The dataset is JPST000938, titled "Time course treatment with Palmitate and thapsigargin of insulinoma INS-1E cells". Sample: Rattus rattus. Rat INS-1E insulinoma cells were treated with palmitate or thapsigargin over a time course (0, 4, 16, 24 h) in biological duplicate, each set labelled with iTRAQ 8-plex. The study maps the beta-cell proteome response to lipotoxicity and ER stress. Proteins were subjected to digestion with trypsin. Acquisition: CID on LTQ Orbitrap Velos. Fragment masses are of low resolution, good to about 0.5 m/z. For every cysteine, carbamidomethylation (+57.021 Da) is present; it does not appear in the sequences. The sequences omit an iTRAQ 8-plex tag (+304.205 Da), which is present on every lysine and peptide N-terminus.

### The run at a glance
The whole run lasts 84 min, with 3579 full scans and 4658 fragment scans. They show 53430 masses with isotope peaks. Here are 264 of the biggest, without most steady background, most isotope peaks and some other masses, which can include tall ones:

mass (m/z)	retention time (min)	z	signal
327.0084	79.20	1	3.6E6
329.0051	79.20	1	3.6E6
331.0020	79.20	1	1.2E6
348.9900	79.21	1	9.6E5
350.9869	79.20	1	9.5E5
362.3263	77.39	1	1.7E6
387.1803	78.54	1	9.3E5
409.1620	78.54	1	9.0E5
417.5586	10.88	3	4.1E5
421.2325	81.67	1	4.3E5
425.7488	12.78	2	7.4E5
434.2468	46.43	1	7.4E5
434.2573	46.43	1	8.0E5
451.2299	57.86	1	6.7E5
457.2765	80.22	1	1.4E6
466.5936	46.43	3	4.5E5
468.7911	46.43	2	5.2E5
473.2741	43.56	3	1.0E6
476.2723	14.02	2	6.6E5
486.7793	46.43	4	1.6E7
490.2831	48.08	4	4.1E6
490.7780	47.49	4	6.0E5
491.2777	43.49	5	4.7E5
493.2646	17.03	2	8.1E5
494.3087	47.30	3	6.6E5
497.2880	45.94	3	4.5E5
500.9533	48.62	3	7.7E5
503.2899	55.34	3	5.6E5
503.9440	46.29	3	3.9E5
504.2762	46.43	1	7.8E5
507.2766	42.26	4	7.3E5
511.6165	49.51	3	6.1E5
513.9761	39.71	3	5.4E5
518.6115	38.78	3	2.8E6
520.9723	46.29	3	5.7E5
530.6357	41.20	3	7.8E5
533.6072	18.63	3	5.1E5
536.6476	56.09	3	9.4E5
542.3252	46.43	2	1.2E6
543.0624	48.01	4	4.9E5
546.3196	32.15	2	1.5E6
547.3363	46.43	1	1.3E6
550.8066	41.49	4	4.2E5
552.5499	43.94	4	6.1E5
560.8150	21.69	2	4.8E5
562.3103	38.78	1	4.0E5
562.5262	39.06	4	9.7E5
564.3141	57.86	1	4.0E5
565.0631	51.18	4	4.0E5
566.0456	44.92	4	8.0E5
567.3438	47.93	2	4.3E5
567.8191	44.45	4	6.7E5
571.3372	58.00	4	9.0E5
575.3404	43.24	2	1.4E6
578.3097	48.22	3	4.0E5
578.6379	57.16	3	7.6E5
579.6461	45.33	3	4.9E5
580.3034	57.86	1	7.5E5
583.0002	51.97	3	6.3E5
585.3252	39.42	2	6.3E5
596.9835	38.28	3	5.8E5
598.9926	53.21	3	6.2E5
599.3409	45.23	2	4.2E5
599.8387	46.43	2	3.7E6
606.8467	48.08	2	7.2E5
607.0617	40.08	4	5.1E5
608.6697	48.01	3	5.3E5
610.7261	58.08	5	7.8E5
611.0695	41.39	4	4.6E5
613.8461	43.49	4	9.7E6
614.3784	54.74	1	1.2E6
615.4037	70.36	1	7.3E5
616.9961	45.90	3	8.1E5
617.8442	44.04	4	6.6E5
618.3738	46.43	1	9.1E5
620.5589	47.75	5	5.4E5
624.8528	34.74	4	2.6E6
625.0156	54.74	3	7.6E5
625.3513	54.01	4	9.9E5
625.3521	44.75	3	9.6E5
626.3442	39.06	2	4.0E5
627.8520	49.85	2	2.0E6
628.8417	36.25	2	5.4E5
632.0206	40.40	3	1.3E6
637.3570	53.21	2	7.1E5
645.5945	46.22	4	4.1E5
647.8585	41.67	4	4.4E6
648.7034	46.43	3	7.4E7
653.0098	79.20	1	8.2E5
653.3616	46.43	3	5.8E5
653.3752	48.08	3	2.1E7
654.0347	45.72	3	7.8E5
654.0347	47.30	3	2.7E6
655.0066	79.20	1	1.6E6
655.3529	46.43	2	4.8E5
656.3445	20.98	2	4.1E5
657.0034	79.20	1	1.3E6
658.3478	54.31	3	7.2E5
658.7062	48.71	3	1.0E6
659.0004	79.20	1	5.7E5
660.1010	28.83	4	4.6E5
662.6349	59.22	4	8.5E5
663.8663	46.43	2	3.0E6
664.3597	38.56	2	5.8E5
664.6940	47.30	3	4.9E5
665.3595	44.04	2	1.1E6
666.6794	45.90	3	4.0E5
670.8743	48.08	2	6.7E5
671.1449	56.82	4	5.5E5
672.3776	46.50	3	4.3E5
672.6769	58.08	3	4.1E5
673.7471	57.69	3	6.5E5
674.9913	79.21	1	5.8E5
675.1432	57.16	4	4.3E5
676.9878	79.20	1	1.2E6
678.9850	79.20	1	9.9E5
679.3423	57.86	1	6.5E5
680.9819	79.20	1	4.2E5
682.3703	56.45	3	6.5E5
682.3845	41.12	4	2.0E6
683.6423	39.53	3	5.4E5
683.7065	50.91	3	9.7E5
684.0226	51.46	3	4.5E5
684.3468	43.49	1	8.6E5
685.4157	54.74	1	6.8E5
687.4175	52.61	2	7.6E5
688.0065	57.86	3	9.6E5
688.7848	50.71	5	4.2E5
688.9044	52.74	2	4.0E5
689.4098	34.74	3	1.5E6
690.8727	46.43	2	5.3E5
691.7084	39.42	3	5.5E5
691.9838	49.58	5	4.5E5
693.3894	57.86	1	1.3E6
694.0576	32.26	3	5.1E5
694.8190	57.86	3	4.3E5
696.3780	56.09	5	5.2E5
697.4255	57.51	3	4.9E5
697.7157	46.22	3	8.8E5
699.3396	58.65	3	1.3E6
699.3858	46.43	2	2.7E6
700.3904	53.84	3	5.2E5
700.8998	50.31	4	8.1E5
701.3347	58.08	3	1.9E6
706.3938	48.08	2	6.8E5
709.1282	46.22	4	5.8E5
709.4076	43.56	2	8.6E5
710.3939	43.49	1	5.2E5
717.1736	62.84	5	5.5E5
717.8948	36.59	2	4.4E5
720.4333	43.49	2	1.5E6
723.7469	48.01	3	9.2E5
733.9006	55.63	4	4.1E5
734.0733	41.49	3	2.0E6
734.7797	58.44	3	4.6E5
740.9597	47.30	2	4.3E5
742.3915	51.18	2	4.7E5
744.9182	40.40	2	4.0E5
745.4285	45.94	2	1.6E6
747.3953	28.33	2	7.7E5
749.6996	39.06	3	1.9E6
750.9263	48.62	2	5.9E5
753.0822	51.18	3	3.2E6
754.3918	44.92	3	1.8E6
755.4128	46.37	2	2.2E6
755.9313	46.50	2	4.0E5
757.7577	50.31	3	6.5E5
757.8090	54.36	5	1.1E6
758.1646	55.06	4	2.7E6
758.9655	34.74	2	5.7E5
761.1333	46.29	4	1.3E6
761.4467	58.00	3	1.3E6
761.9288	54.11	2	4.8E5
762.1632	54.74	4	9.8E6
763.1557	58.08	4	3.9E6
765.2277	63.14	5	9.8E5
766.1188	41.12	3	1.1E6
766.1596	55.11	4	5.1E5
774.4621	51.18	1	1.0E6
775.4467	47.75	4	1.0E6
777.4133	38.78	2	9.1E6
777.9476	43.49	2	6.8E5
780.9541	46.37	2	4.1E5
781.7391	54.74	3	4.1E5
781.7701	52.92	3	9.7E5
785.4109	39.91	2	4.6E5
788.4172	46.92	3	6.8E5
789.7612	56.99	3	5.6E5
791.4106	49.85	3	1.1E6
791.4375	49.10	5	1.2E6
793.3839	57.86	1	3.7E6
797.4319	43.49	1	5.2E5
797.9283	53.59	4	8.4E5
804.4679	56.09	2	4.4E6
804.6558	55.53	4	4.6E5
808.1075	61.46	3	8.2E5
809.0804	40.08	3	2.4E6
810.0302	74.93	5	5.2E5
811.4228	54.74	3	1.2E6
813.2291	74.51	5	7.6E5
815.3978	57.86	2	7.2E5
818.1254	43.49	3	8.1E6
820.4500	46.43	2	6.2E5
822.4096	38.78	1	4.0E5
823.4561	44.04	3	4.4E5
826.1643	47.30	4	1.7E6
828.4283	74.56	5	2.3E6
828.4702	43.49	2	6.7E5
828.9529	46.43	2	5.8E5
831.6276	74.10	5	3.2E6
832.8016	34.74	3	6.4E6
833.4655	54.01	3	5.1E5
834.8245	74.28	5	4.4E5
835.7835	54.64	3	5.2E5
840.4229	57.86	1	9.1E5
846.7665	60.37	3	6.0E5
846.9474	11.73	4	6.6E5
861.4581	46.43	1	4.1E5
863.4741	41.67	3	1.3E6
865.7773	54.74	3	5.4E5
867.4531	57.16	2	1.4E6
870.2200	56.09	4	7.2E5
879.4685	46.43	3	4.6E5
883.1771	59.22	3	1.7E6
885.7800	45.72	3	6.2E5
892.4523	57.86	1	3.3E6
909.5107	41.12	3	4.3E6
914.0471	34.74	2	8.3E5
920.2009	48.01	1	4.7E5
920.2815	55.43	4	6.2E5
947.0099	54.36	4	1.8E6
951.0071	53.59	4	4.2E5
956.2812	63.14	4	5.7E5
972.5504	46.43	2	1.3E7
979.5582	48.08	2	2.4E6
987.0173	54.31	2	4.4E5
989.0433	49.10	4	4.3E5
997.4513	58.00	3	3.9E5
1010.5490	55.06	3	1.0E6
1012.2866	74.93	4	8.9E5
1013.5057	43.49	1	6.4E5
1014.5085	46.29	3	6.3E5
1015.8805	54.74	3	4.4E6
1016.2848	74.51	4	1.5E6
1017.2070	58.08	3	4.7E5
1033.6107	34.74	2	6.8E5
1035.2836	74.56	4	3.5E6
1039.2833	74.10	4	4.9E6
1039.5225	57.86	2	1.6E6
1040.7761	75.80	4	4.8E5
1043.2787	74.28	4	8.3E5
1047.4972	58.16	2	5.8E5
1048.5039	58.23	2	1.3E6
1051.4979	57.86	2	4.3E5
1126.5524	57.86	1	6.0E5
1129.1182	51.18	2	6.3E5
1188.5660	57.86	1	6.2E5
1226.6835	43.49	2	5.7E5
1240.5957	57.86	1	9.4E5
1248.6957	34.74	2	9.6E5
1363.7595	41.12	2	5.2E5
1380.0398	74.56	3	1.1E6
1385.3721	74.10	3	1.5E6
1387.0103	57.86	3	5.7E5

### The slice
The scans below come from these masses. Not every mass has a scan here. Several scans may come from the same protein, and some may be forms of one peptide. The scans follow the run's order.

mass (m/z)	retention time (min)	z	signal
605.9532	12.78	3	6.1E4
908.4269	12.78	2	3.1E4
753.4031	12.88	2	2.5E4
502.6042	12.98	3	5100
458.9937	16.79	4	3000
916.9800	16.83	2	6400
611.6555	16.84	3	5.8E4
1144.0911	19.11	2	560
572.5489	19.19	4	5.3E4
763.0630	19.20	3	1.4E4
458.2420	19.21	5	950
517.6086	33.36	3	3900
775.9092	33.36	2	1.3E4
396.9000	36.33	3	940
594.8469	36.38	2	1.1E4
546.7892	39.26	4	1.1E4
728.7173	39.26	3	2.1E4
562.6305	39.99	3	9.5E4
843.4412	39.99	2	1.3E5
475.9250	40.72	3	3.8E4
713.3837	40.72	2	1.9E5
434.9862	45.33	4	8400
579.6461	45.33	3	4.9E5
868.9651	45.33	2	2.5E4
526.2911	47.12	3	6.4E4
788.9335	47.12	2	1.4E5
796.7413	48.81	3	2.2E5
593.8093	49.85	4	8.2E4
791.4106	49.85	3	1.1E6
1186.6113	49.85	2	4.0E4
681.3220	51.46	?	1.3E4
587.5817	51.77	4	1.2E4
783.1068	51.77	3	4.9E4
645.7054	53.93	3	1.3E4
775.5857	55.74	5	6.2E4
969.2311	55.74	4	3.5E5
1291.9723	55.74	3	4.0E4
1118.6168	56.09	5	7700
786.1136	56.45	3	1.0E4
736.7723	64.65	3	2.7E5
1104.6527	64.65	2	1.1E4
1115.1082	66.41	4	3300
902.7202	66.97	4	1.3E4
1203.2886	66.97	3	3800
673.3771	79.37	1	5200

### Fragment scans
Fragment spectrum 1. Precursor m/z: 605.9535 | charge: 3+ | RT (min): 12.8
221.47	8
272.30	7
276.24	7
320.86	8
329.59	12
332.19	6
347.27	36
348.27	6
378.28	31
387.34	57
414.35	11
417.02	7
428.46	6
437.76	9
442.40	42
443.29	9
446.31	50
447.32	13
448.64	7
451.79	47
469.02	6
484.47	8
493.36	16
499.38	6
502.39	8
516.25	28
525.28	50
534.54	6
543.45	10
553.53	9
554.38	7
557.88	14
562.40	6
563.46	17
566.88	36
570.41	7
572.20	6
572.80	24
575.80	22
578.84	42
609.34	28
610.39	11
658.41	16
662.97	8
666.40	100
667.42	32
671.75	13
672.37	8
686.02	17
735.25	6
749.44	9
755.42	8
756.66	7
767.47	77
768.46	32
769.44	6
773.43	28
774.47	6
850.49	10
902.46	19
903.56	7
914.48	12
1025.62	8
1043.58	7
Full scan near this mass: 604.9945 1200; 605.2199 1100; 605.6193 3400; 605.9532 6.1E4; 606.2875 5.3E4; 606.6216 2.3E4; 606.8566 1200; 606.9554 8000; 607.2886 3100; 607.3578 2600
Peptide call: HTDDEM[Oxidation]TGYVATR (confident)
From: Mitogen-activated protein kinase 14 (Mapk14, P70618, Rattus norvegicus)
Annotated peaks:
y(2) 276.24
y(3) 347.27
y(4) 446.31
y(5) 609.34
y(6) 666.40
y(7) 767.47
y(8) 914.48
y(9) 1043.58
b(1) 442.40
b(2) 543.45
b(2)++ 272.30
b(3) 658.41
b(4) 773.43
b(4)++ 387.34
b(5) 902.46
b(5)++ 451.79
b(6)++ 525.28
b(7)++ 575.80
b(9)++ 686.02
y(7)-H2O 749.44
y(9)-H2O 1025.62
b(4)-H2O 755.42
b(6)-H2O++ 516.25
b(7)-H2O++ 566.88
a(1) 414.35
b(1) iso1 443.29
y(4) iso1 447.32
y(5) iso1 610.39
y(6) iso1 667.42
y(7) iso1 768.46
b(4) iso1 774.47
b(5) iso1 903.56

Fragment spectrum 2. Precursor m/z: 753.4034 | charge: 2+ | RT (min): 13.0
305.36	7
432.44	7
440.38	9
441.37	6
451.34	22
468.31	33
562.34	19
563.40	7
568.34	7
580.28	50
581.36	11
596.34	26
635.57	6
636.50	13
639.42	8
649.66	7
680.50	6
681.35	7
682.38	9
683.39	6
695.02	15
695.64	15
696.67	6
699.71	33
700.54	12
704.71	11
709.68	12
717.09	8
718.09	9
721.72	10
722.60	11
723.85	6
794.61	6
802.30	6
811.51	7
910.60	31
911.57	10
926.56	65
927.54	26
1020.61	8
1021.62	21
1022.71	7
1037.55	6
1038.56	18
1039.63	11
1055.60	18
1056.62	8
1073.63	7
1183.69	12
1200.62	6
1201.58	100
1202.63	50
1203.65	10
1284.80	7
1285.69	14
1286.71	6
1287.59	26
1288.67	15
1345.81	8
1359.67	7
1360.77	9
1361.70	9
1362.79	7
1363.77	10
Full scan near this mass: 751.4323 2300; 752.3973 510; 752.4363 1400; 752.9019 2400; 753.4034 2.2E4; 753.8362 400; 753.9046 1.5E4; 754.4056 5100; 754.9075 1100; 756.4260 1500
Peptide call: YQSQDEK (confident)
From: Torsin-1A-interacting protein 1 (Tor1aip1, Q5PQX1, Rattus norvegicus)
Annotated peaks:
y(1) 451.34
y(2) 580.28
y(3) 695.64
y(5) 910.60
y(6) 1038.56
b(1) 468.31
b(2) 596.34
b(4) 811.51
b(5) 926.56
b(6) 1055.60
y(2)-H2O 562.34
y(6)-H2O 1020.61
y(6)-NH3 1021.62
b(4)-NH3 794.61
b(6)-H2O 1037.55
a(1) 440.38
a(2) 568.34
y(2) iso1 581.36
y(3) iso1 696.67
y(5) iso1 911.57
b(5) iso1 927.54
y(6)-NH3 iso1 1022.71
y(6) iso1 1039.63
b(6) iso1 1056.62

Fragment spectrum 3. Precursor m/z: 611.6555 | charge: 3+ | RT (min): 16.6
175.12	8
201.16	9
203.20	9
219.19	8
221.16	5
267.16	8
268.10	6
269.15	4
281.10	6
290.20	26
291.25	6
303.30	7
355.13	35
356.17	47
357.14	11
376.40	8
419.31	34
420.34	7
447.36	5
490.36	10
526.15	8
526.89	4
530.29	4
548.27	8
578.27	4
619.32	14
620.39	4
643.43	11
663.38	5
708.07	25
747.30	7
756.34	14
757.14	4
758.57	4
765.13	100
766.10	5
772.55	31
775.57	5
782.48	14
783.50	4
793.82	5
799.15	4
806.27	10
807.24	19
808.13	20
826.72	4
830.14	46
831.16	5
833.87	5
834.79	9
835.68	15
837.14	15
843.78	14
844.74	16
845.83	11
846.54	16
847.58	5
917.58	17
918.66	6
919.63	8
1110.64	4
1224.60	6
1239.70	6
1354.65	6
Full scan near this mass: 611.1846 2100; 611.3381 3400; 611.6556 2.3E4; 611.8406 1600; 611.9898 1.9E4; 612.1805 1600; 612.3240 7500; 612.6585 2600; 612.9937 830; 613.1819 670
Peptide call: NAEKYAEEDR (confident)
From: Stress-70 protein, mitochondrial (Hspa9, P48721, Rattus norvegicus)
Annotated peaks:
y(1) 175.12
y(2) 290.20
y(4) 548.27
y(6) 782.48
b(2) 490.36
b(6)++ 643.43
b(8)++ 772.55
b(9)++ 830.14
y(4)-H2O 530.29
y(8)-H2O++ 663.38
b(1) or y(3) 419.31
y(5) or b(3) 619.32
y(9)++ or b(7)++ 708.07
y(6) iso1 783.50

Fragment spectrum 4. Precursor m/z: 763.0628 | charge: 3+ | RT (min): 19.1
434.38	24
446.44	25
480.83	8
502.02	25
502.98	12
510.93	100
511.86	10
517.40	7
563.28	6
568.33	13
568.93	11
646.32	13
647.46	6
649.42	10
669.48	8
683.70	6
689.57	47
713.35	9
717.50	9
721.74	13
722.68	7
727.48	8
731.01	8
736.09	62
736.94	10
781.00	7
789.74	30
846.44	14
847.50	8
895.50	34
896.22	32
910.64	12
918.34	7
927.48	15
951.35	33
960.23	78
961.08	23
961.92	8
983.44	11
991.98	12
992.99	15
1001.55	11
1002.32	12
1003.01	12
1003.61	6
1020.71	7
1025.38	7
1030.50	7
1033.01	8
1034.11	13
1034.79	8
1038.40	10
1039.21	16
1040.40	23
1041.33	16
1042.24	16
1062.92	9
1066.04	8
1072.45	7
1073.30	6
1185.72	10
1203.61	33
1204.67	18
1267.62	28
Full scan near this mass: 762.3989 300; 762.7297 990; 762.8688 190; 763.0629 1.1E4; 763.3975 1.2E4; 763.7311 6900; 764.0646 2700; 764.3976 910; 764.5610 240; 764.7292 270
Peptide call: EM[Oxidation]EAELEDERKQR (confident)
From: Myosin-9 (Myh9, Q62812, Rattus norvegicus)
Annotated peaks:
y(4)++ 446.44
y(5) 1020.71
y(5)++ 510.93
y(6)++ 568.33
y(8)++ 689.57
y(10)++ 789.74
y(12)++ 927.48
b(1) 434.38
b(8) 1267.62
b(11)++ 992.99
y(3)-H2O 717.50
y(5)-NH3 1003.61
b(2)-H2O 563.28

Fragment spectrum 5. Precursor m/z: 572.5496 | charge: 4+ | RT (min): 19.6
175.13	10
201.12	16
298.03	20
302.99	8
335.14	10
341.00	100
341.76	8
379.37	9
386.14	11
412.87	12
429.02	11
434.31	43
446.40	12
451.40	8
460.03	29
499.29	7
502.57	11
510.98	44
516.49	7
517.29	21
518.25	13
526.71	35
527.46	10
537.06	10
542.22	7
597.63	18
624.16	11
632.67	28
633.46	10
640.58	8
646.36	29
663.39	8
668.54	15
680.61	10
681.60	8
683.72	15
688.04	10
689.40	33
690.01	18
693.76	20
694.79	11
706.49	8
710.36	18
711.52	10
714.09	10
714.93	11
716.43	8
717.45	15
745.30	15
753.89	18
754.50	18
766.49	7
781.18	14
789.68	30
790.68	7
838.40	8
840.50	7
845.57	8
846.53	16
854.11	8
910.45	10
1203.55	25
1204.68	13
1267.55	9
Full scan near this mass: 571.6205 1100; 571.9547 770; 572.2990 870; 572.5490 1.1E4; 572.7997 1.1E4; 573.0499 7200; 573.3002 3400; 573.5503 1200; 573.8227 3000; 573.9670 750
Same neutral mass as scan 4, at another charge and at about the same time. The peaks in common include that scan's b(1), b(8), y(4)++, y(5)++, y(8)++ and y(10)++.
Peptide call: EM[Oxidation]EAELEDERKQR (confident)
From: Myosin-9 (Myh9, Q62812, Rattus norvegicus)
Annotated peaks:
y(1) 175.13
y(2) 302.99
y(4)++ 446.40
y(5)++ 510.98
y(6)+++ 379.37
y(8)++ 689.40
y(9)++ 753.89
y(10)++ 789.68
y(10)+++ 526.71
y(11)++ 854.11
b(1) 434.31
b(3) 710.36
b(5) 910.45
b(8) 1267.55
y(3)-H2O 717.45
y(8)-H2O++ 680.61
b(3) iso1 711.52

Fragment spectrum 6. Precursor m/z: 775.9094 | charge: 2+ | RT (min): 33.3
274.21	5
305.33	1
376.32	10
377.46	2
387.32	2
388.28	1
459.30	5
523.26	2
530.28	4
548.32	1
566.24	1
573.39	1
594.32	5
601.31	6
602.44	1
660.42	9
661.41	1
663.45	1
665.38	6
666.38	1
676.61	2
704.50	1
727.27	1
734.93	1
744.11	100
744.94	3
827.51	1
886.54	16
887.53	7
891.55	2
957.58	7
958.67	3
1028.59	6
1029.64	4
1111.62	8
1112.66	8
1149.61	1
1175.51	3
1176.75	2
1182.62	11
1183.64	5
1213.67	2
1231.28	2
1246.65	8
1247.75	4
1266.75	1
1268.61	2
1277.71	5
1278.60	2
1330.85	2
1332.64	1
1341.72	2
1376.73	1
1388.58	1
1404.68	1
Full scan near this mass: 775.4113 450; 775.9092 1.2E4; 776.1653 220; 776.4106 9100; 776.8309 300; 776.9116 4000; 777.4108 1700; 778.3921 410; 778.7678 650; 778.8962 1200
Peptide call: AM[Oxidation]AAPESGLEVR (confident)
From: Dishevelled segment polarity protein 2 (Dvl2, D3ZB71, Rattus norvegicus)
Annotated peaks:
y(2) 274.21
y(5) 573.39
y(6) 660.42
y(8) 886.54
y(9) 957.58
y(10) 1028.59
y(11) 1175.51
b(1) 376.32
b(3) 594.32
b(4) 665.38
b(6) 891.55
b(10) 1277.71
b(11) 1376.73
b(1) iso1 377.46
y(6) iso1 661.41
b(4) iso1 666.38
y(8) iso1 887.53
y(9) iso1 958.67
y(10) iso1 1029.64
b(10) iso1 1278.60

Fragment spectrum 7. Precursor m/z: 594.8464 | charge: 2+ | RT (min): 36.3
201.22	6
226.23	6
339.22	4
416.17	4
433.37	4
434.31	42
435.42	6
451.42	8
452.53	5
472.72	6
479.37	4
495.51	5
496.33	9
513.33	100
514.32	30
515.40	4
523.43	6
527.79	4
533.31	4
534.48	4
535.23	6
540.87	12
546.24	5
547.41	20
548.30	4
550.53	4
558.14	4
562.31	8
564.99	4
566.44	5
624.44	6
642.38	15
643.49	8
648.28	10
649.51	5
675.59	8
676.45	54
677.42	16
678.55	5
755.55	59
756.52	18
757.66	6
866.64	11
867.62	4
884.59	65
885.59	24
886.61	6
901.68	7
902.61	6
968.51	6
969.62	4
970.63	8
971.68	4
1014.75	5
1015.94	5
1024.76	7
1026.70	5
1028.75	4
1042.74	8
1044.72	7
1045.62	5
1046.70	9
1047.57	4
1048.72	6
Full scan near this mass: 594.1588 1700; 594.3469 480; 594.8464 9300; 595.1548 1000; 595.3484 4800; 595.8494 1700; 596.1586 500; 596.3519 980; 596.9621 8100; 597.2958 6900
Peptide call: ELEPQLR (confident)
From: Alpha-ketoglutarate-dependent dioxygenase alkB homolog 7, mitochondrial (Alkbh7, M0R7T2, Rattus norvegicus)
Annotated peaks:
y(4) 513.33
y(5) 642.38
y(6) 755.55
b(1) 434.31
b(2) 547.41
b(3) 676.45
b(5) 901.68
b(6) 1014.75
y(4)-NH3 496.33
y(5)-H2O 624.44
b(5)-NH3 884.59
b(1) iso1 435.42
y(4) iso1 514.32
b(2) iso1 548.30
y(5) iso1 643.49
b(3) iso1 677.42
y(6) iso1 756.52
b(5)-NH3 iso1 885.59

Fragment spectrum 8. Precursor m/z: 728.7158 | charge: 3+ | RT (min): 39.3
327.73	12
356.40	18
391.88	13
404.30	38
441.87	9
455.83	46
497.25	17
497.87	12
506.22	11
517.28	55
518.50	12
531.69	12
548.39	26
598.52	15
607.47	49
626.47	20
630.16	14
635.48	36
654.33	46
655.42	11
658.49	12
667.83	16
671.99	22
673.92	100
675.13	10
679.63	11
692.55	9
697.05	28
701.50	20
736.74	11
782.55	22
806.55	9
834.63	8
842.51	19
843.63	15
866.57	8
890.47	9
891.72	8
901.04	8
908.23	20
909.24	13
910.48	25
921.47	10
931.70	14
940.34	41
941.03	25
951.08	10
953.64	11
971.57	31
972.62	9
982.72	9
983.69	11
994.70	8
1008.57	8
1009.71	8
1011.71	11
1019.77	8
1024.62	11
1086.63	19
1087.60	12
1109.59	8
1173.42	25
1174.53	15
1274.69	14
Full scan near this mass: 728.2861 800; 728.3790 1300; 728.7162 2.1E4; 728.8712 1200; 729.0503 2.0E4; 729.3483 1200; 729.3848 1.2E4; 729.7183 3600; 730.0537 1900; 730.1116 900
Peptide call: VLHGAQTSDEEKDF (confident)
From: SRA stem-loop-interacting RNA-binding protein, mitochondrial (Slirp, D4A4W6, Rattus norvegicus)
Annotated peaks:
y(4) 842.51
y(5) 971.57
y(6) 1086.63
y(7) 1173.42
y(8) 1274.69
y(12)++ 834.63
b(1) 404.30
b(2) 517.28
b(3) 654.33
b(3)++ 327.73
b(4)++ 356.40
b(5) 782.55
b(5)++ 391.88
b(6) 910.48
b(6)++ 455.83
b(7) 1011.71
b(7)++ 506.22
b(9)++ 607.47
b(10)++ 671.99
b(12)+++ 635.48
b(13)+++ 673.92
b(7)-NH3 994.70
b(9)-H2O++ 598.52
a(3) 626.47
b(3) iso1 655.42
y(5) iso1 972.62
y(6) iso1 1087.60
y(7) iso1 1174.53

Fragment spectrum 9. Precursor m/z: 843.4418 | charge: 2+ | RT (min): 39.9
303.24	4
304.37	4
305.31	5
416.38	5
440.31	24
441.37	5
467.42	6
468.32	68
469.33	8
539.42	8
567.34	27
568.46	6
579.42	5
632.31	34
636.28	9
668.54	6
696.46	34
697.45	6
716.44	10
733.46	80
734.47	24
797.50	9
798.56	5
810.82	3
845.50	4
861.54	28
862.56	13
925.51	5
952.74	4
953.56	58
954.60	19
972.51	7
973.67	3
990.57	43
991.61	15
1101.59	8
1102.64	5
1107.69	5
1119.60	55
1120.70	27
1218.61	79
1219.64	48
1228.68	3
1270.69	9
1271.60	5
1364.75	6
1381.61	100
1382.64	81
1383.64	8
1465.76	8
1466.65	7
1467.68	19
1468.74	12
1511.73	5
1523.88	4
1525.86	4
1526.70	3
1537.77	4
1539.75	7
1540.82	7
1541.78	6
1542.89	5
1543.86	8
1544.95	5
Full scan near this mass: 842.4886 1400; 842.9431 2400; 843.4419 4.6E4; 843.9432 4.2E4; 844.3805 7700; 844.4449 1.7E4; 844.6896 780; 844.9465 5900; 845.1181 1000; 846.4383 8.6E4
Peptide call: YVEEQPGYLQR (confident)
From: MICOS complex subunit (Apool, A6IV95, Rattus norvegicus)
Annotated peaks:
y(2) 303.24
y(3) 416.38
y(4) 579.42
y(5) 636.28
y(6) 733.46
y(7) 861.54
y(8) 990.57
y(9) 1119.60
y(10) 1218.61
b(1) 468.32
b(2) 567.34
b(3) 696.46
b(5) 953.56
b(7) 1107.69
b(8) 1270.69
b(10) 1511.73
y(6)-NH3 716.44
y(8)-H2O 972.51
y(9)-H2O 1101.59
a(1) 440.31
a(2) 539.42
a(3) 668.54
a(4) 797.50
a(5) 925.51
b(1) iso1 469.33
b(2) iso1 568.46
b(3) iso1 697.45
y(6) iso1 734.47
y(7) iso1 862.56
b(5) iso1 954.60
y(8)-H2O iso1 973.67
y(8) iso1 991.61
y(9) iso1 1120.70
y(10) iso1 1219.64
b(8) iso1 1271.60

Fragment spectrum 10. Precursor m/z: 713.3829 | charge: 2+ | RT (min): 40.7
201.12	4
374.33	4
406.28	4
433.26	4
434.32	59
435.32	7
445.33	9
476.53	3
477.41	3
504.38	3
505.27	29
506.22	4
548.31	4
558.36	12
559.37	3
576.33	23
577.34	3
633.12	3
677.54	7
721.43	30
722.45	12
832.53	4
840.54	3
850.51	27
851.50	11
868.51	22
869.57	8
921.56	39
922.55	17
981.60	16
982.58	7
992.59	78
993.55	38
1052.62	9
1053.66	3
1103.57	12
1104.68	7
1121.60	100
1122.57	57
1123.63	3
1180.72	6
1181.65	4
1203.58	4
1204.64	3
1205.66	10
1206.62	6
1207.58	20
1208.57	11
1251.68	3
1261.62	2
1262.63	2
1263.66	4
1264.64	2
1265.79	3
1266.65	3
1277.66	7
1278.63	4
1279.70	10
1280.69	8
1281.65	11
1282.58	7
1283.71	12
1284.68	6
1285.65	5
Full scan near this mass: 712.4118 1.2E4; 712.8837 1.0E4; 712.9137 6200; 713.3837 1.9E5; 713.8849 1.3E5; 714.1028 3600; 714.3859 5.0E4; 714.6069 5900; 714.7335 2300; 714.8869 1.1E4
Peptide call: EAAEYIAQAR (confident)
From: Peroxisomal biogenesis factor 3 (Pex3, Q9JJK4, Rattus norvegicus)
Annotated peaks:
y(3) 374.33
y(4) 445.33
y(6) 721.43
y(7) 850.51
y(8) 921.56
y(9) 992.59
b(1) 434.32
b(2) 505.27
b(3) 576.33
b(5) 868.51
b(6) 981.60
b(7) 1052.62
b(8) 1180.72
b(9) 1251.68
y(7)-H2O 832.53
a(1) 406.28
a(2) 477.41
a(3) 548.31
a(4) 677.54
a(5) 840.54
y(5) or b(3)-H2O 558.36
b(1) iso1 435.32
b(2) iso1 506.22
b(3) iso1 577.34
y(6) iso1 722.45
y(7) iso1 851.50
b(5) iso1 869.57
y(8) iso1 922.55
b(6) iso1 982.58
y(9) iso1 993.55
b(7) iso1 1053.66
b(8) iso1 1181.65

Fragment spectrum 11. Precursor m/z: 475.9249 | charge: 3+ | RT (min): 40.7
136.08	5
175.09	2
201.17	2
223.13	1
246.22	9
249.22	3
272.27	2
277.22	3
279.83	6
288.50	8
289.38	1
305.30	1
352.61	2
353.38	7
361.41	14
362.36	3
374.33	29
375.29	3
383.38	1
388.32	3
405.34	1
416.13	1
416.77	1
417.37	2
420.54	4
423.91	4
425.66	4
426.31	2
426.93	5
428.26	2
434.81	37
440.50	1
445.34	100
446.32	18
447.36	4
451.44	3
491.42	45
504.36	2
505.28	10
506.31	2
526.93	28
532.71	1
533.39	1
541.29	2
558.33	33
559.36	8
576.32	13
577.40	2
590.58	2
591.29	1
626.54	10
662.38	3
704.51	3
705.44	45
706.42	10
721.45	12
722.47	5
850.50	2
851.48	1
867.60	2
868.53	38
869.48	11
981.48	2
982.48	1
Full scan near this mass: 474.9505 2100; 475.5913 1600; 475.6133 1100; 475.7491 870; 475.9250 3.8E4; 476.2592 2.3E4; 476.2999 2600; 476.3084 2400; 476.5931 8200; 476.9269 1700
Same neutral mass as scan 10, at another charge and at about the same time. The peaks in common include scan 10's b(2), b(3), b(5), b(6), y(3), y(4) and y(6).
Peptide call: EAAEYIAQAR (confident)
From: Peroxisomal biogenesis factor 3 (Pex3, Q9JJK4, Rattus norvegicus)
Annotated peaks:
y(1) 175.09
y(2) 246.22
y(3) 374.33
y(4) 445.34
y(5)++ 279.83
y(6) 721.45
y(6)++ 361.41
b(2) 505.28
b(3) 576.32
b(4) 705.44
b(5) 868.53
b(5)++ 434.81
b(6) 981.48
b(6)++ 491.42
b(7)++ 526.93
b(9)++ 626.54
y(4)-NH3 428.26
y(5) or b(3)-H2O 558.33
Imm-Y 136.08
y(3) iso1 375.29
y(4) iso1 446.32
b(2) iso1 506.31
b(3) iso1 577.40
b(4) iso1 706.42
y(6) iso1 722.47
b(5) iso1 869.48
b(6) iso1 982.48

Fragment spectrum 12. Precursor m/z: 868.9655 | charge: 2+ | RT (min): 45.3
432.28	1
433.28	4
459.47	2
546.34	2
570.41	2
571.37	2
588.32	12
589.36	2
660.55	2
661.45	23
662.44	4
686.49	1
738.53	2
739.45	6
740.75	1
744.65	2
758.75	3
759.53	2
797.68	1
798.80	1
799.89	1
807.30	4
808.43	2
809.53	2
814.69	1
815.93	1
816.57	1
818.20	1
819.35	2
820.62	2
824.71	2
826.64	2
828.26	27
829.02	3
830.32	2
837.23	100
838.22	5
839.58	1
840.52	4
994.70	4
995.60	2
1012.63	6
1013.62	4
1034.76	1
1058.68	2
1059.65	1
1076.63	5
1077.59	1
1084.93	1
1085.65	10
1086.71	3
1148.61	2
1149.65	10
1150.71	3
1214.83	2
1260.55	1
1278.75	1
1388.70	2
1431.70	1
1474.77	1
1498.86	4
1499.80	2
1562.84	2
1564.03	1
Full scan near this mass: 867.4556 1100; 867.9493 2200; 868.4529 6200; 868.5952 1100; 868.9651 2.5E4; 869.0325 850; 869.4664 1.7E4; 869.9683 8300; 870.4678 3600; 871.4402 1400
Peptide call: QLDM[Oxidation]ILDEQRR (confident)
From: Protein ERGIC-53 (Lman1, Q62902, Rattus norvegicus)
Annotated peaks:
y(4) 588.32
y(8) 1076.63
b(1) 433.28
b(3) 661.45
b(4) 808.43
b(7) 1149.65
b(10) 1562.84
y(4)-H2O 570.41
y(8)-H2O 1058.68
y(4) iso1 589.36
b(3) iso1 662.44
y(8) iso1 1077.59
b(7) iso1 1150.71
b(10) iso1 1564.03

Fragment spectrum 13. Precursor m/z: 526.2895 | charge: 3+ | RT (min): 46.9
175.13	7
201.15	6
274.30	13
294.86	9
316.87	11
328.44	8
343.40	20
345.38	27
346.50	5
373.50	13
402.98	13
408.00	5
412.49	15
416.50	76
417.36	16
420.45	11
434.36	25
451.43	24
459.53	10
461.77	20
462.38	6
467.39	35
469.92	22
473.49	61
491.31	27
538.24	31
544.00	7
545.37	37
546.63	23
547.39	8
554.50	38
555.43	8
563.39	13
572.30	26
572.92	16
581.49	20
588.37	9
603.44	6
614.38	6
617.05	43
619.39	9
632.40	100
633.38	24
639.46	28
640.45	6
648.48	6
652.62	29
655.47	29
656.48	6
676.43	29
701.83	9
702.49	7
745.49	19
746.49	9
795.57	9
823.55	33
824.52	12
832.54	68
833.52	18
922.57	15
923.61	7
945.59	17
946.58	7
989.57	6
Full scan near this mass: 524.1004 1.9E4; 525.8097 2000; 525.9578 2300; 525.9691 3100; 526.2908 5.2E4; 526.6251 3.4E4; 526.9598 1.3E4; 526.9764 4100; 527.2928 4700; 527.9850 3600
Peptide call: EGPPFISEAAVR (confident)
From: ER membrane protein complex subunit 6 (Emc6, A0ABK0LF02, Rattus norvegicus)
Annotated peaks:
y(1) 175.13
y(2) 274.30
y(3) 345.38
y(4) 416.50
y(5) 545.37
y(6) 632.40
y(6)++ 316.87
y(7) 745.49
y(7)++ 373.50
y(9) 989.57
y(10)++ 544.00
b(1) 434.36
b(2) 491.31
b(3) 588.37
b(5) 832.54
b(6) 945.59
b(6)++ 473.49
b(8)++ 581.49
b(9)++ 617.05
b(10)++ 652.62
y(6)-H2O 614.38
y(11)-H2O++ 563.39
y(11)++ or b(8)-H2O++ 572.30
y(4) iso1 417.36
y(6) iso1 633.38
y(7) iso1 746.49
b(5) iso1 833.52
b(6) iso1 946.58

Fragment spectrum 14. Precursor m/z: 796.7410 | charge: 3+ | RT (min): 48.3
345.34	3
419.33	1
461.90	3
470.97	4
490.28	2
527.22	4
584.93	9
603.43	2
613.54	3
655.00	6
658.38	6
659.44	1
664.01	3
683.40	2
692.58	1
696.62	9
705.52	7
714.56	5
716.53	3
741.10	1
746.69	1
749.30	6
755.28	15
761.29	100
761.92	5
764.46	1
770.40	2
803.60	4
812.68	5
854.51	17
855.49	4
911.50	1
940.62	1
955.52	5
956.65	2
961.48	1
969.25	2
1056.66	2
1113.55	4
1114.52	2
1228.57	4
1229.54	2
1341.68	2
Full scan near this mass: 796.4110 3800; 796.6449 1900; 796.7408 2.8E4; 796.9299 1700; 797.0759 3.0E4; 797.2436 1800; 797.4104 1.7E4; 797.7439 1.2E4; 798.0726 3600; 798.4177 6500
Peptide call: NALISHLDGTTP[Oxidation]VCEDIGR (likely)
From: Cytochrome b-c1 complex subunit 1, mitochondrial (Uqcrc1, Q68FY0, Rattus norvegicus), if the peptide is right
Annotated peaks:
y(3) 345.34
y(6) 749.30
b(4) 716.53
b(5) 803.60
b(6) 940.62
b(6)++ 470.97
b(8)++ 584.93
b(9)++ 613.54
b(10)++ 664.01
b(11)++ 714.56
b(10)-H2O++ 655.00
b(11)-H2O++ 705.52
b(12)-H2O++ 761.92

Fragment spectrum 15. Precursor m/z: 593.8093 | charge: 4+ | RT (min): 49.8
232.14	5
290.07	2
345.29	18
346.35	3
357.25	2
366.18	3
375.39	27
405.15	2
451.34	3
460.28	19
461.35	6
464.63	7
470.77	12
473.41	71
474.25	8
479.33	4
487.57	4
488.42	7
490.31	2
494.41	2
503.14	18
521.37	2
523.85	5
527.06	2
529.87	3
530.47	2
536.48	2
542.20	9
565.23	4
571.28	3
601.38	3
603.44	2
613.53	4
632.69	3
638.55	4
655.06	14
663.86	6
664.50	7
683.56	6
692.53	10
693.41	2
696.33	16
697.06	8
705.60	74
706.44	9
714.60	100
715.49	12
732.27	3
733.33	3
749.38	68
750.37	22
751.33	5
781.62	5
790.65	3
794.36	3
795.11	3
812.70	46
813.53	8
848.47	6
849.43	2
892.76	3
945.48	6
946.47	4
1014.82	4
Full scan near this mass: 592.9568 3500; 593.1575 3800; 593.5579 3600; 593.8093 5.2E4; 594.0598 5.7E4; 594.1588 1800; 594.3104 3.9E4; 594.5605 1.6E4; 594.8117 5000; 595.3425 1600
Peptide call: NALISHLDGTTPVCEDIGR (confident)
From: Cytochrome b-c1 complex subunit 1, mitochondrial (Uqcrc1, Q68FY0, Rattus norvegicus)
Annotated peaks:
y(2) 232.14
y(3) 345.29
y(4) 460.28
y(6) 749.38
y(6)++ 375.39
y(7) 848.47
y(8) 945.48
y(8)++ 473.41
y(9)++ 523.85
b(2) 490.31
b(3) 603.44
b(6)++ 470.77
b(9)++ 613.53
b(11)++ 714.60
b(13)++ 812.70
y(5)-H2O 571.28
b(10)-H2O++ 655.06
b(11)-H2O++ 705.60
y(4) iso1 461.35
y(6) iso1 750.37
y(7) iso1 849.43
y(8) iso1 946.47

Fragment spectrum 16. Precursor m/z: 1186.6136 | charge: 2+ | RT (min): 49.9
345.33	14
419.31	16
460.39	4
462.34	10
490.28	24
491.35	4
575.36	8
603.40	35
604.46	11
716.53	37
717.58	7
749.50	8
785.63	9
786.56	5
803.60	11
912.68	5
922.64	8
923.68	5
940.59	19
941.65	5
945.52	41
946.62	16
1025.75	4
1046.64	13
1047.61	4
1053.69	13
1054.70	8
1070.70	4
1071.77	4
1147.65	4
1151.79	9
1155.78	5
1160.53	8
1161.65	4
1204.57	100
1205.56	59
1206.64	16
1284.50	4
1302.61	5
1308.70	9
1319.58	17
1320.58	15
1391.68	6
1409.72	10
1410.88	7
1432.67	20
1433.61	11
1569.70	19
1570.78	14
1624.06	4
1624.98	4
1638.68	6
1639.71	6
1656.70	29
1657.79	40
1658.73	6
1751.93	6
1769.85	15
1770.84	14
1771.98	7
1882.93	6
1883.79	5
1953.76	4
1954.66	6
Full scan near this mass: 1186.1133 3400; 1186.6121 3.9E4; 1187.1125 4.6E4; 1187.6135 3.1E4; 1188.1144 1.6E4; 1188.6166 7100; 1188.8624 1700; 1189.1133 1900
The same neutral mass as scan 15, in a different charge state and at about the same time. The peaks in common include that scan's b(2), b(3), y(3), y(4), y(6) and y(8).
Peptide call: NALISHLDGTTPVCEDIGR (confident)
From: Cytochrome b-c1 complex subunit 1, mitochondrial (Uqcrc1, Q68FY0, Rattus norvegicus)
Annotated peaks:
y(3) 345.33
y(4) 460.39
y(6) 749.50
y(8) 945.52
y(9) 1046.64
y(10) 1147.65
y(11) 1204.57
y(12) 1319.58
y(13) 1432.67
y(14) 1569.70
y(15) 1656.70
y(16) 1769.85
y(17) 1882.93
b(1) 419.31
b(2) 490.28
b(3) 603.40
b(4) 716.53
b(5) 803.60
b(6) 940.59
b(7) 1053.69
b(13) 1624.06
y(12)-NH3 1302.61
y(15)-H2O 1638.68
y(16)-H2O 1751.93
b(6)-H2O 922.64
b(8)-NH3 1151.79
b(10)-H2O 1308.70
b(11)-H2O 1409.72
a(2) 462.34
a(3) 575.36
a(6) 912.68
a(7) 1025.75
y(14)++ or b(5)-H2O 785.63
b(2) iso1 491.35
b(3) iso1 604.46
b(4) iso1 717.58
b(6) iso1 941.65
y(8) iso1 946.62
y(9) iso1 1047.61
b(7) iso1 1054.70
y(11) iso1 1205.56
y(12) iso1 1320.58
y(13) iso1 1433.61
y(14) iso1 1570.78
b(13) iso1 1624.98
y(16) iso1 1770.84
y(17) iso1 1883.79

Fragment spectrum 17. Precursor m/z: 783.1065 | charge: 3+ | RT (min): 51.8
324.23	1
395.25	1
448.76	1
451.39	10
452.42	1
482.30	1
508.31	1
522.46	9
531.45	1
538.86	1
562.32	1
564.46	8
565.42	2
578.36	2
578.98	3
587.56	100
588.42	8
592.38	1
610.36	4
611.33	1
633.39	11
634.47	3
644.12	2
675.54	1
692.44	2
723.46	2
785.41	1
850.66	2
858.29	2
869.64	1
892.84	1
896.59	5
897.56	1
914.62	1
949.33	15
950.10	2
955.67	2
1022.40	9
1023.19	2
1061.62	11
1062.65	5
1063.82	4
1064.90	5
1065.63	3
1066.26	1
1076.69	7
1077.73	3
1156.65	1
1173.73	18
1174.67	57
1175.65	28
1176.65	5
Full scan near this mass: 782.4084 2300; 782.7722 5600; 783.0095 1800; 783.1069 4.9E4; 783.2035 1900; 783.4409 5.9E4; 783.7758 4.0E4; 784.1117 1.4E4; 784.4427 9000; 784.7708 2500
Peptide call: QEAPPSFLPPEASQLK (confident)
From: Heterogeneous nuclear ribonucleoprotein U-like 1 (Hnrnpul1, D4A962, Rattus norvegicus)
Annotated peaks:
y(1) 451.39
y(2) 564.46
y(3) 692.44
y(5) 850.66
y(7) 1076.69
y(8) 1173.73
y(8)++ 587.56
y(9)++ 644.12
y(13)++ 858.29
b(3) 633.39
b(7) 1061.62
b(8) 1174.67
y(8)-H2O++ 578.36
b(6)-H2O 896.59
b(15)++ or y(15)-H2O++ 949.33
y(1) iso1 452.42
y(2) iso1 565.42
b(3) iso1 634.47
b(6)-H2O iso1 897.56
b(7) iso1 1062.65
y(7) iso1 1077.73
b(8) iso1 1175.65

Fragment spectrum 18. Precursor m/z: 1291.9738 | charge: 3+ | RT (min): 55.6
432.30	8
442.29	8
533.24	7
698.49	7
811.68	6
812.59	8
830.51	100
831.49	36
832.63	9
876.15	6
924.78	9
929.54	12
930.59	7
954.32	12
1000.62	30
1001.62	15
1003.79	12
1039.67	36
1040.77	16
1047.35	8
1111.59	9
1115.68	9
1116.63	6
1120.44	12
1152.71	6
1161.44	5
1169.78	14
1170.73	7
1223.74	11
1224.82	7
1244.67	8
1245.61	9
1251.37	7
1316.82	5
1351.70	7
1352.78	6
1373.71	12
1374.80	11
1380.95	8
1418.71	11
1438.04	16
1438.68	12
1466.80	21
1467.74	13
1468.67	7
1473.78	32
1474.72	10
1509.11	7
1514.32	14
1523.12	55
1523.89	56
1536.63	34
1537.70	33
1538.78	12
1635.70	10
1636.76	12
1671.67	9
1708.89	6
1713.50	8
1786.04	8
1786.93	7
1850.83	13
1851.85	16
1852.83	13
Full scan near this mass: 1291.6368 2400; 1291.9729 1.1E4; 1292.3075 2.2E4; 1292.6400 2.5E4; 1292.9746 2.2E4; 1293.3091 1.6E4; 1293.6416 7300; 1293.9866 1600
Peptide call: HQQLLDLAQDHFSSVSQVYEEDAVPSITPCR (confident)
From: Cytochrome b-c1 complex subunit 1, mitochondrial (Uqcrc1, Q68FY0, Rattus norvegicus)
Annotated peaks:
y(3) 432.30
y(4) 533.24
y(7) 830.51
y(8) 929.54
y(9) 1000.62
y(10) 1115.68
y(11) 1244.67
y(12) 1373.71
y(13) 1536.63
y(14) 1635.70
y(16) 1850.83
b(1) 442.29
b(3) 698.49
b(4) 811.68
b(6) 1039.67
b(7) 1152.71
b(8) 1223.74
b(9) 1351.70
b(10) 1466.80
b(12)++ 876.15
b(17)++ 1120.44
b(18)++ 1169.78
b(19)++ 1251.37
b(22)++ 1438.04
b(24)++ 1523.12
b(27)++ 1671.67
y(7)-H2O 812.59
b(15)-H2O++ 1003.79
y(7) iso1 831.49
y(8) iso1 930.59
y(9) iso1 1001.62
b(6) iso1 1040.77
y(10) iso1 1116.63
b(8) iso1 1224.82
y(12) iso1 1374.80
b(10) iso1 1467.74
y(13) iso1 1537.70
y(14) iso1 1636.76
y(16) iso1 1851.85

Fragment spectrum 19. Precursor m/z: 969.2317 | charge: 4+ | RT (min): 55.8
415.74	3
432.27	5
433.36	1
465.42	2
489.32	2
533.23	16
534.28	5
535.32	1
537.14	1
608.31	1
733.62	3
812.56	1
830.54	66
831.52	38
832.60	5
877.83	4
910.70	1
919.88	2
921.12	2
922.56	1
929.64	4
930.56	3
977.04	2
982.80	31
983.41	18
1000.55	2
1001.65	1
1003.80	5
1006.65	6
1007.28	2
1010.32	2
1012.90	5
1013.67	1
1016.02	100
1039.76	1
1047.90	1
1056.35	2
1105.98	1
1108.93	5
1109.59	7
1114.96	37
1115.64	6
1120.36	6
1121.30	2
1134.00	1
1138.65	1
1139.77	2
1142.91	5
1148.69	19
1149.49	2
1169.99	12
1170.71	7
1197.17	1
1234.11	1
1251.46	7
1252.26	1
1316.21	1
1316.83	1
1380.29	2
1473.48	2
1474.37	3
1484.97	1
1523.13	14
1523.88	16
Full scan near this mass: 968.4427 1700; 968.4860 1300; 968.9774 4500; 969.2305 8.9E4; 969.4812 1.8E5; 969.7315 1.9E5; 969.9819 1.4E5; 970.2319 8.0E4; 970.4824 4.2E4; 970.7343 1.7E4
Same neutral mass as scan 18, in a different charge state and at about the same time. Shared peaks include that scan's b(18)++, b(19)++, b(24)++, y(3), y(4), y(7), y(8) and y(10).
Peptide call: HQQLLDLAQDHFSSVSQVYEEDAVPSITPCR (confident)
From: Cytochrome b-c1 complex subunit 1, mitochondrial (Uqcrc1, Q68FY0, Rattus norvegicus)
Annotated peaks:
y(3) 432.27
y(4) 533.23
y(7) 830.54
y(7)++ 415.74
y(8) 929.64
y(10) 1115.64
b(15)++ 1012.90
b(17)++ 1120.36
b(18)++ 1169.99
b(19)++ 1251.46
b(23)++ 1473.48
b(23)+++ 982.80
b(24)++ 1523.13
b(27)+++ 1114.96
b(28)+++ 1148.69
b(15)-H2O++ 1003.80
y(3) iso1 433.36
y(4) iso1 534.28
y(7) iso1 831.52
y(8) iso1 930.56

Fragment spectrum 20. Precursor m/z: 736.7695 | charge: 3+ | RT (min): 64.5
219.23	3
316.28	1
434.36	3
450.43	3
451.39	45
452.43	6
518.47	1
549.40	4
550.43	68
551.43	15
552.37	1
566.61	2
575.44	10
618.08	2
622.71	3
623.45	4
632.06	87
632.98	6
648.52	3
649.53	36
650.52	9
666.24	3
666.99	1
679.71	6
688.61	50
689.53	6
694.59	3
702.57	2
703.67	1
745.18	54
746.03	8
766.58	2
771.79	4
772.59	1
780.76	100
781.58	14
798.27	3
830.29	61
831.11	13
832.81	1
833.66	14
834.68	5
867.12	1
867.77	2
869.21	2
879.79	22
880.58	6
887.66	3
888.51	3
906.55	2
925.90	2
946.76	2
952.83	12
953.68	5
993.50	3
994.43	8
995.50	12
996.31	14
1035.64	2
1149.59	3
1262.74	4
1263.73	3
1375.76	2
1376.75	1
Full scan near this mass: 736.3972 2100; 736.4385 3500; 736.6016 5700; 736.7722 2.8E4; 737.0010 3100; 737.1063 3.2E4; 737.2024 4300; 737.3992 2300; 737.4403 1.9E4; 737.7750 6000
Peptide call: ETSGNLENLLLAVVK (confident)
From: Annexin A5 (Anxa5, P14668, Rattus norvegicus)
Annotated peaks:
y(1) 451.39
y(2) 550.43
y(3) 649.53
y(5) 833.66
y(6) 946.76
b(6) 906.55
b(7) 1035.64
b(8) 1149.59
b(8)++ 575.44
b(9) 1262.74
b(9)++ 632.06
b(10) 1375.76
b(10)++ 688.61
b(11)++ 745.18
b(12)++ 780.76
b(13)++ 830.29
b(14)++ 879.79
y(4)-H2O 702.57
b(6)-H2O 888.51
y(1) iso1 452.43
y(2) iso1 551.43
y(3) iso1 650.52
y(4)-H2O iso1 703.67
y(5) iso1 834.68
b(9) iso1 1263.73
b(10) iso1 1376.75

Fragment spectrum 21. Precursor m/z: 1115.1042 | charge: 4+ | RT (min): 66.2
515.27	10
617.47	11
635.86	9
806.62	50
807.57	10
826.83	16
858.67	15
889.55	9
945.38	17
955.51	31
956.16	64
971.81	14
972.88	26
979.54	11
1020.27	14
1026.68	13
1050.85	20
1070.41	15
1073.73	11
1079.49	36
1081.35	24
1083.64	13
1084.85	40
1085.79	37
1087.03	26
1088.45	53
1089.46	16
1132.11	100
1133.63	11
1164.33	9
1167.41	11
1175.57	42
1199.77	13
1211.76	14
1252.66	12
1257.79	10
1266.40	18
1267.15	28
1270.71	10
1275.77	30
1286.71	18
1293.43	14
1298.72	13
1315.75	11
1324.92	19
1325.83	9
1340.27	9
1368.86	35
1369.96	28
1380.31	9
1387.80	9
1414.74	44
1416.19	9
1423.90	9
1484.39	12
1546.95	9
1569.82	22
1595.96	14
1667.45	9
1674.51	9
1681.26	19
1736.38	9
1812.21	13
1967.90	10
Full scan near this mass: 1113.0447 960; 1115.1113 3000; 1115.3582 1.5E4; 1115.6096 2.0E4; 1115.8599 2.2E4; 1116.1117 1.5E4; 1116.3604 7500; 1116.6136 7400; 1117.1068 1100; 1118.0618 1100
Peptide call: not identified

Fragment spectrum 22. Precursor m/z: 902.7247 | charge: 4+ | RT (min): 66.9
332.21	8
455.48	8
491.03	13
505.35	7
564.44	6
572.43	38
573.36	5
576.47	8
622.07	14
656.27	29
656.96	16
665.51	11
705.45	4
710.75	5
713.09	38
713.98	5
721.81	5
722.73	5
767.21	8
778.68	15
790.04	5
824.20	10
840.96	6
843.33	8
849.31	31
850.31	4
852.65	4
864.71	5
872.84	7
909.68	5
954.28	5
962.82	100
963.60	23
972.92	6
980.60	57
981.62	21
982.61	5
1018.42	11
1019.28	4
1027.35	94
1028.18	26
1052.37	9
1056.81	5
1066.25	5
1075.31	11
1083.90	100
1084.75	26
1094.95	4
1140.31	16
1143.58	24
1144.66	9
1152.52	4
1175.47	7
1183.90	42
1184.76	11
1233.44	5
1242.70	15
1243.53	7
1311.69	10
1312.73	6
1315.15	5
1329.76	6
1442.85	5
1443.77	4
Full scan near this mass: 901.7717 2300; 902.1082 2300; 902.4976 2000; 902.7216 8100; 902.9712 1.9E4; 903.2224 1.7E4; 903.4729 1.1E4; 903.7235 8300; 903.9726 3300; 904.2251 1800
Peptide call: SIAEM[Oxidation]GAYVSLLEYNNIEGM[Oxidation]ILLSELSRR (probable)
From: Eukaryotic translation initiation factor 2 subunit 1 (Eif2s1, P68101, Rattus norvegicus)
Annotated peaks:
y(13)++ 767.21
y(14)++ 824.20
y(16)++ 962.82
y(17)++ 1027.35
y(18)++ 1083.90
y(19)++ 1140.31
y(20)++ 1183.90
y(21)++ 1233.44
b(2) 505.35
b(3) 576.47
b(4) 705.45
b(5) 852.65
b(6) 909.68
b(7) 980.60
b(7)++ 491.03
b(8) 1143.58
b(8)++ 572.43
b(9) 1242.70
b(9)++ 622.07
b(10) 1329.76
b(10)++ 665.51
b(11) 1442.85
b(12)++ 778.68
b(10)-H2O 1311.69
b(13)++ or y(7)-NH3 843.33
b(8) iso1 1144.66
b(9) iso1 1243.53
b(10)-H2O iso1 1312.73
b(11) iso1 1443.77

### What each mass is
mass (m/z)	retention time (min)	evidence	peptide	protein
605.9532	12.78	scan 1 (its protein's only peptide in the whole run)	HTDDEM[Oxidation]TGYVATR	Mapk14 (rests on one peptide)
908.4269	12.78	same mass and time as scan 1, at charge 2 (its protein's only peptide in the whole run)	HTDDEM[Oxidation]TGYVATR	Mapk14 (rests on one peptide)
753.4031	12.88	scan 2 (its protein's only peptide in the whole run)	YQSQDEK	Tor1aip1 (rests on one peptide)
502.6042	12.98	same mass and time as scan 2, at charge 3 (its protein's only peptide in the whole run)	YQSQDEK	Tor1aip1 (rests on one peptide)
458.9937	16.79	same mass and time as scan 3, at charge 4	NAEKYAEEDR	Hspa9
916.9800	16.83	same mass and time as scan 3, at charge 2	NAEKYAEEDR	Hspa9
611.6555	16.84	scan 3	NAEKYAEEDR	Hspa9
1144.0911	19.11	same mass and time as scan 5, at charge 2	EM[Oxidation]EAELEDERKQR	Myh9
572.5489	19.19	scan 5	EM[Oxidation]EAELEDERKQR	Myh9
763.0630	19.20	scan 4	EM[Oxidation]EAELEDERKQR	Myh9
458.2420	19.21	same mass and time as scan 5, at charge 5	EM[Oxidation]EAELEDERKQR	Myh9
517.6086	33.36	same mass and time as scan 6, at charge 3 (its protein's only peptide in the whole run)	AM[Oxidation]AAPESGLEVR	Dvl2 (rests on one peptide)
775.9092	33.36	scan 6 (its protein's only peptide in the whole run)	AM[Oxidation]AAPESGLEVR	Dvl2 (rests on one peptide)
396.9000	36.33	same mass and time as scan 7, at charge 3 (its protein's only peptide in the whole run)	ELEPQLR	Alkbh7 (rests on one peptide)
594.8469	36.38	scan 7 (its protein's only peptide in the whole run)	ELEPQLR	Alkbh7 (rests on one peptide)
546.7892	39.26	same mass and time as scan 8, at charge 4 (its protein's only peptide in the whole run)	VLHGAQTSDEEKDF	Slirp (rests on one peptide)
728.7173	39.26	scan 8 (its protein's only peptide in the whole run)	VLHGAQTSDEEKDF	Slirp (rests on one peptide)
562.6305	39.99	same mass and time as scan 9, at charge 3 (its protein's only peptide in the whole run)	YVEEQPGYLQR	Apool (rests on one peptide)
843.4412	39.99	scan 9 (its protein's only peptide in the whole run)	YVEEQPGYLQR	Apool (rests on one peptide)
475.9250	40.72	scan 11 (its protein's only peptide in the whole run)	EAAEYIAQAR	Pex3 (rests on one peptide)
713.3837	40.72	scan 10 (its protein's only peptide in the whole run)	EAAEYIAQAR	Pex3 (rests on one peptide)
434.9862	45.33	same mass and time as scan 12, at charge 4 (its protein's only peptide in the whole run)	QLDM[Oxidation]ILDEQRR	Lman1 (rests on one peptide)
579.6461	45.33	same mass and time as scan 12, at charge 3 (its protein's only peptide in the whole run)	QLDM[Oxidation]ILDEQRR	Lman1 (rests on one peptide)
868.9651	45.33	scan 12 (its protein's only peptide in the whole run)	QLDM[Oxidation]ILDEQRR	Lman1 (rests on one peptide)
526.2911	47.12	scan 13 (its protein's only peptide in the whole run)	EGPPFISEAAVR	Emc6 (rests on one peptide)
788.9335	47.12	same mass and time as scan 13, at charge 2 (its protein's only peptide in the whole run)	EGPPFISEAAVR	Emc6 (rests on one peptide)
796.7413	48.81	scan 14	NALISHLDGTTP[Oxidation]VCEDIGR (uncertain)	Uqcrc1, if the peptide is right
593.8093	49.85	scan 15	NALISHLDGTTPVCEDIGR	Uqcrc1
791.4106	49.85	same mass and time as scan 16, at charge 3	NALISHLDGTTPVCEDIGR	Uqcrc1
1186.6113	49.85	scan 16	NALISHLDGTTPVCEDIGR	Uqcrc1
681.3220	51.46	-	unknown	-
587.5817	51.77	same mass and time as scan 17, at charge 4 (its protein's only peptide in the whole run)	QEAPPSFLPPEASQLK	Hnrnpul1 (rests on one peptide)
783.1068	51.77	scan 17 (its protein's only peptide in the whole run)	QEAPPSFLPPEASQLK	Hnrnpul1 (rests on one peptide)
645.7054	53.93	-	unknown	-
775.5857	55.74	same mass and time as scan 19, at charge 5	HQQLLDLAQDHFSSVSQVYEEDAVPSITPCR	Uqcrc1
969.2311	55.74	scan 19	HQQLLDLAQDHFSSVSQVYEEDAVPSITPCR	Uqcrc1
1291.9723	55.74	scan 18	HQQLLDLAQDHFSSVSQVYEEDAVPSITPCR	Uqcrc1
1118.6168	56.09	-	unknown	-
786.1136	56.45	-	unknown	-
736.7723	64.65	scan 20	ETSGNLENLLLAVVK	Anxa5
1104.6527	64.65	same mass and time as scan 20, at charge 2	ETSGNLENLLLAVVK	Anxa5
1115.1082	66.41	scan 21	unknown	-
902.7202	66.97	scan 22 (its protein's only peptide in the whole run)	SIAEM[Oxidation]GAYVSLLEYNNIEGM[Oxidation]ILLSELSRR	Eif2s1 (rests on one peptide)
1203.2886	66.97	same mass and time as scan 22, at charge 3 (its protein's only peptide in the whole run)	SIAEM[Oxidation]GAYVSLLEYNNIEGM[Oxidation]ILLSELSRR	Eif2s1 (rests on one peptide)
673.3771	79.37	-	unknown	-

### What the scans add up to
- Scans 15, 16, 18 and 19: 2 peptides of Cytochrome b-c1 complex subunit 1, mitochondrial (Uqcrc1, Q68FY0, Rattus norvegicus). These scans cover residues 239-269 and 397-415 of its 480 residues. Scan 14 may belong here too.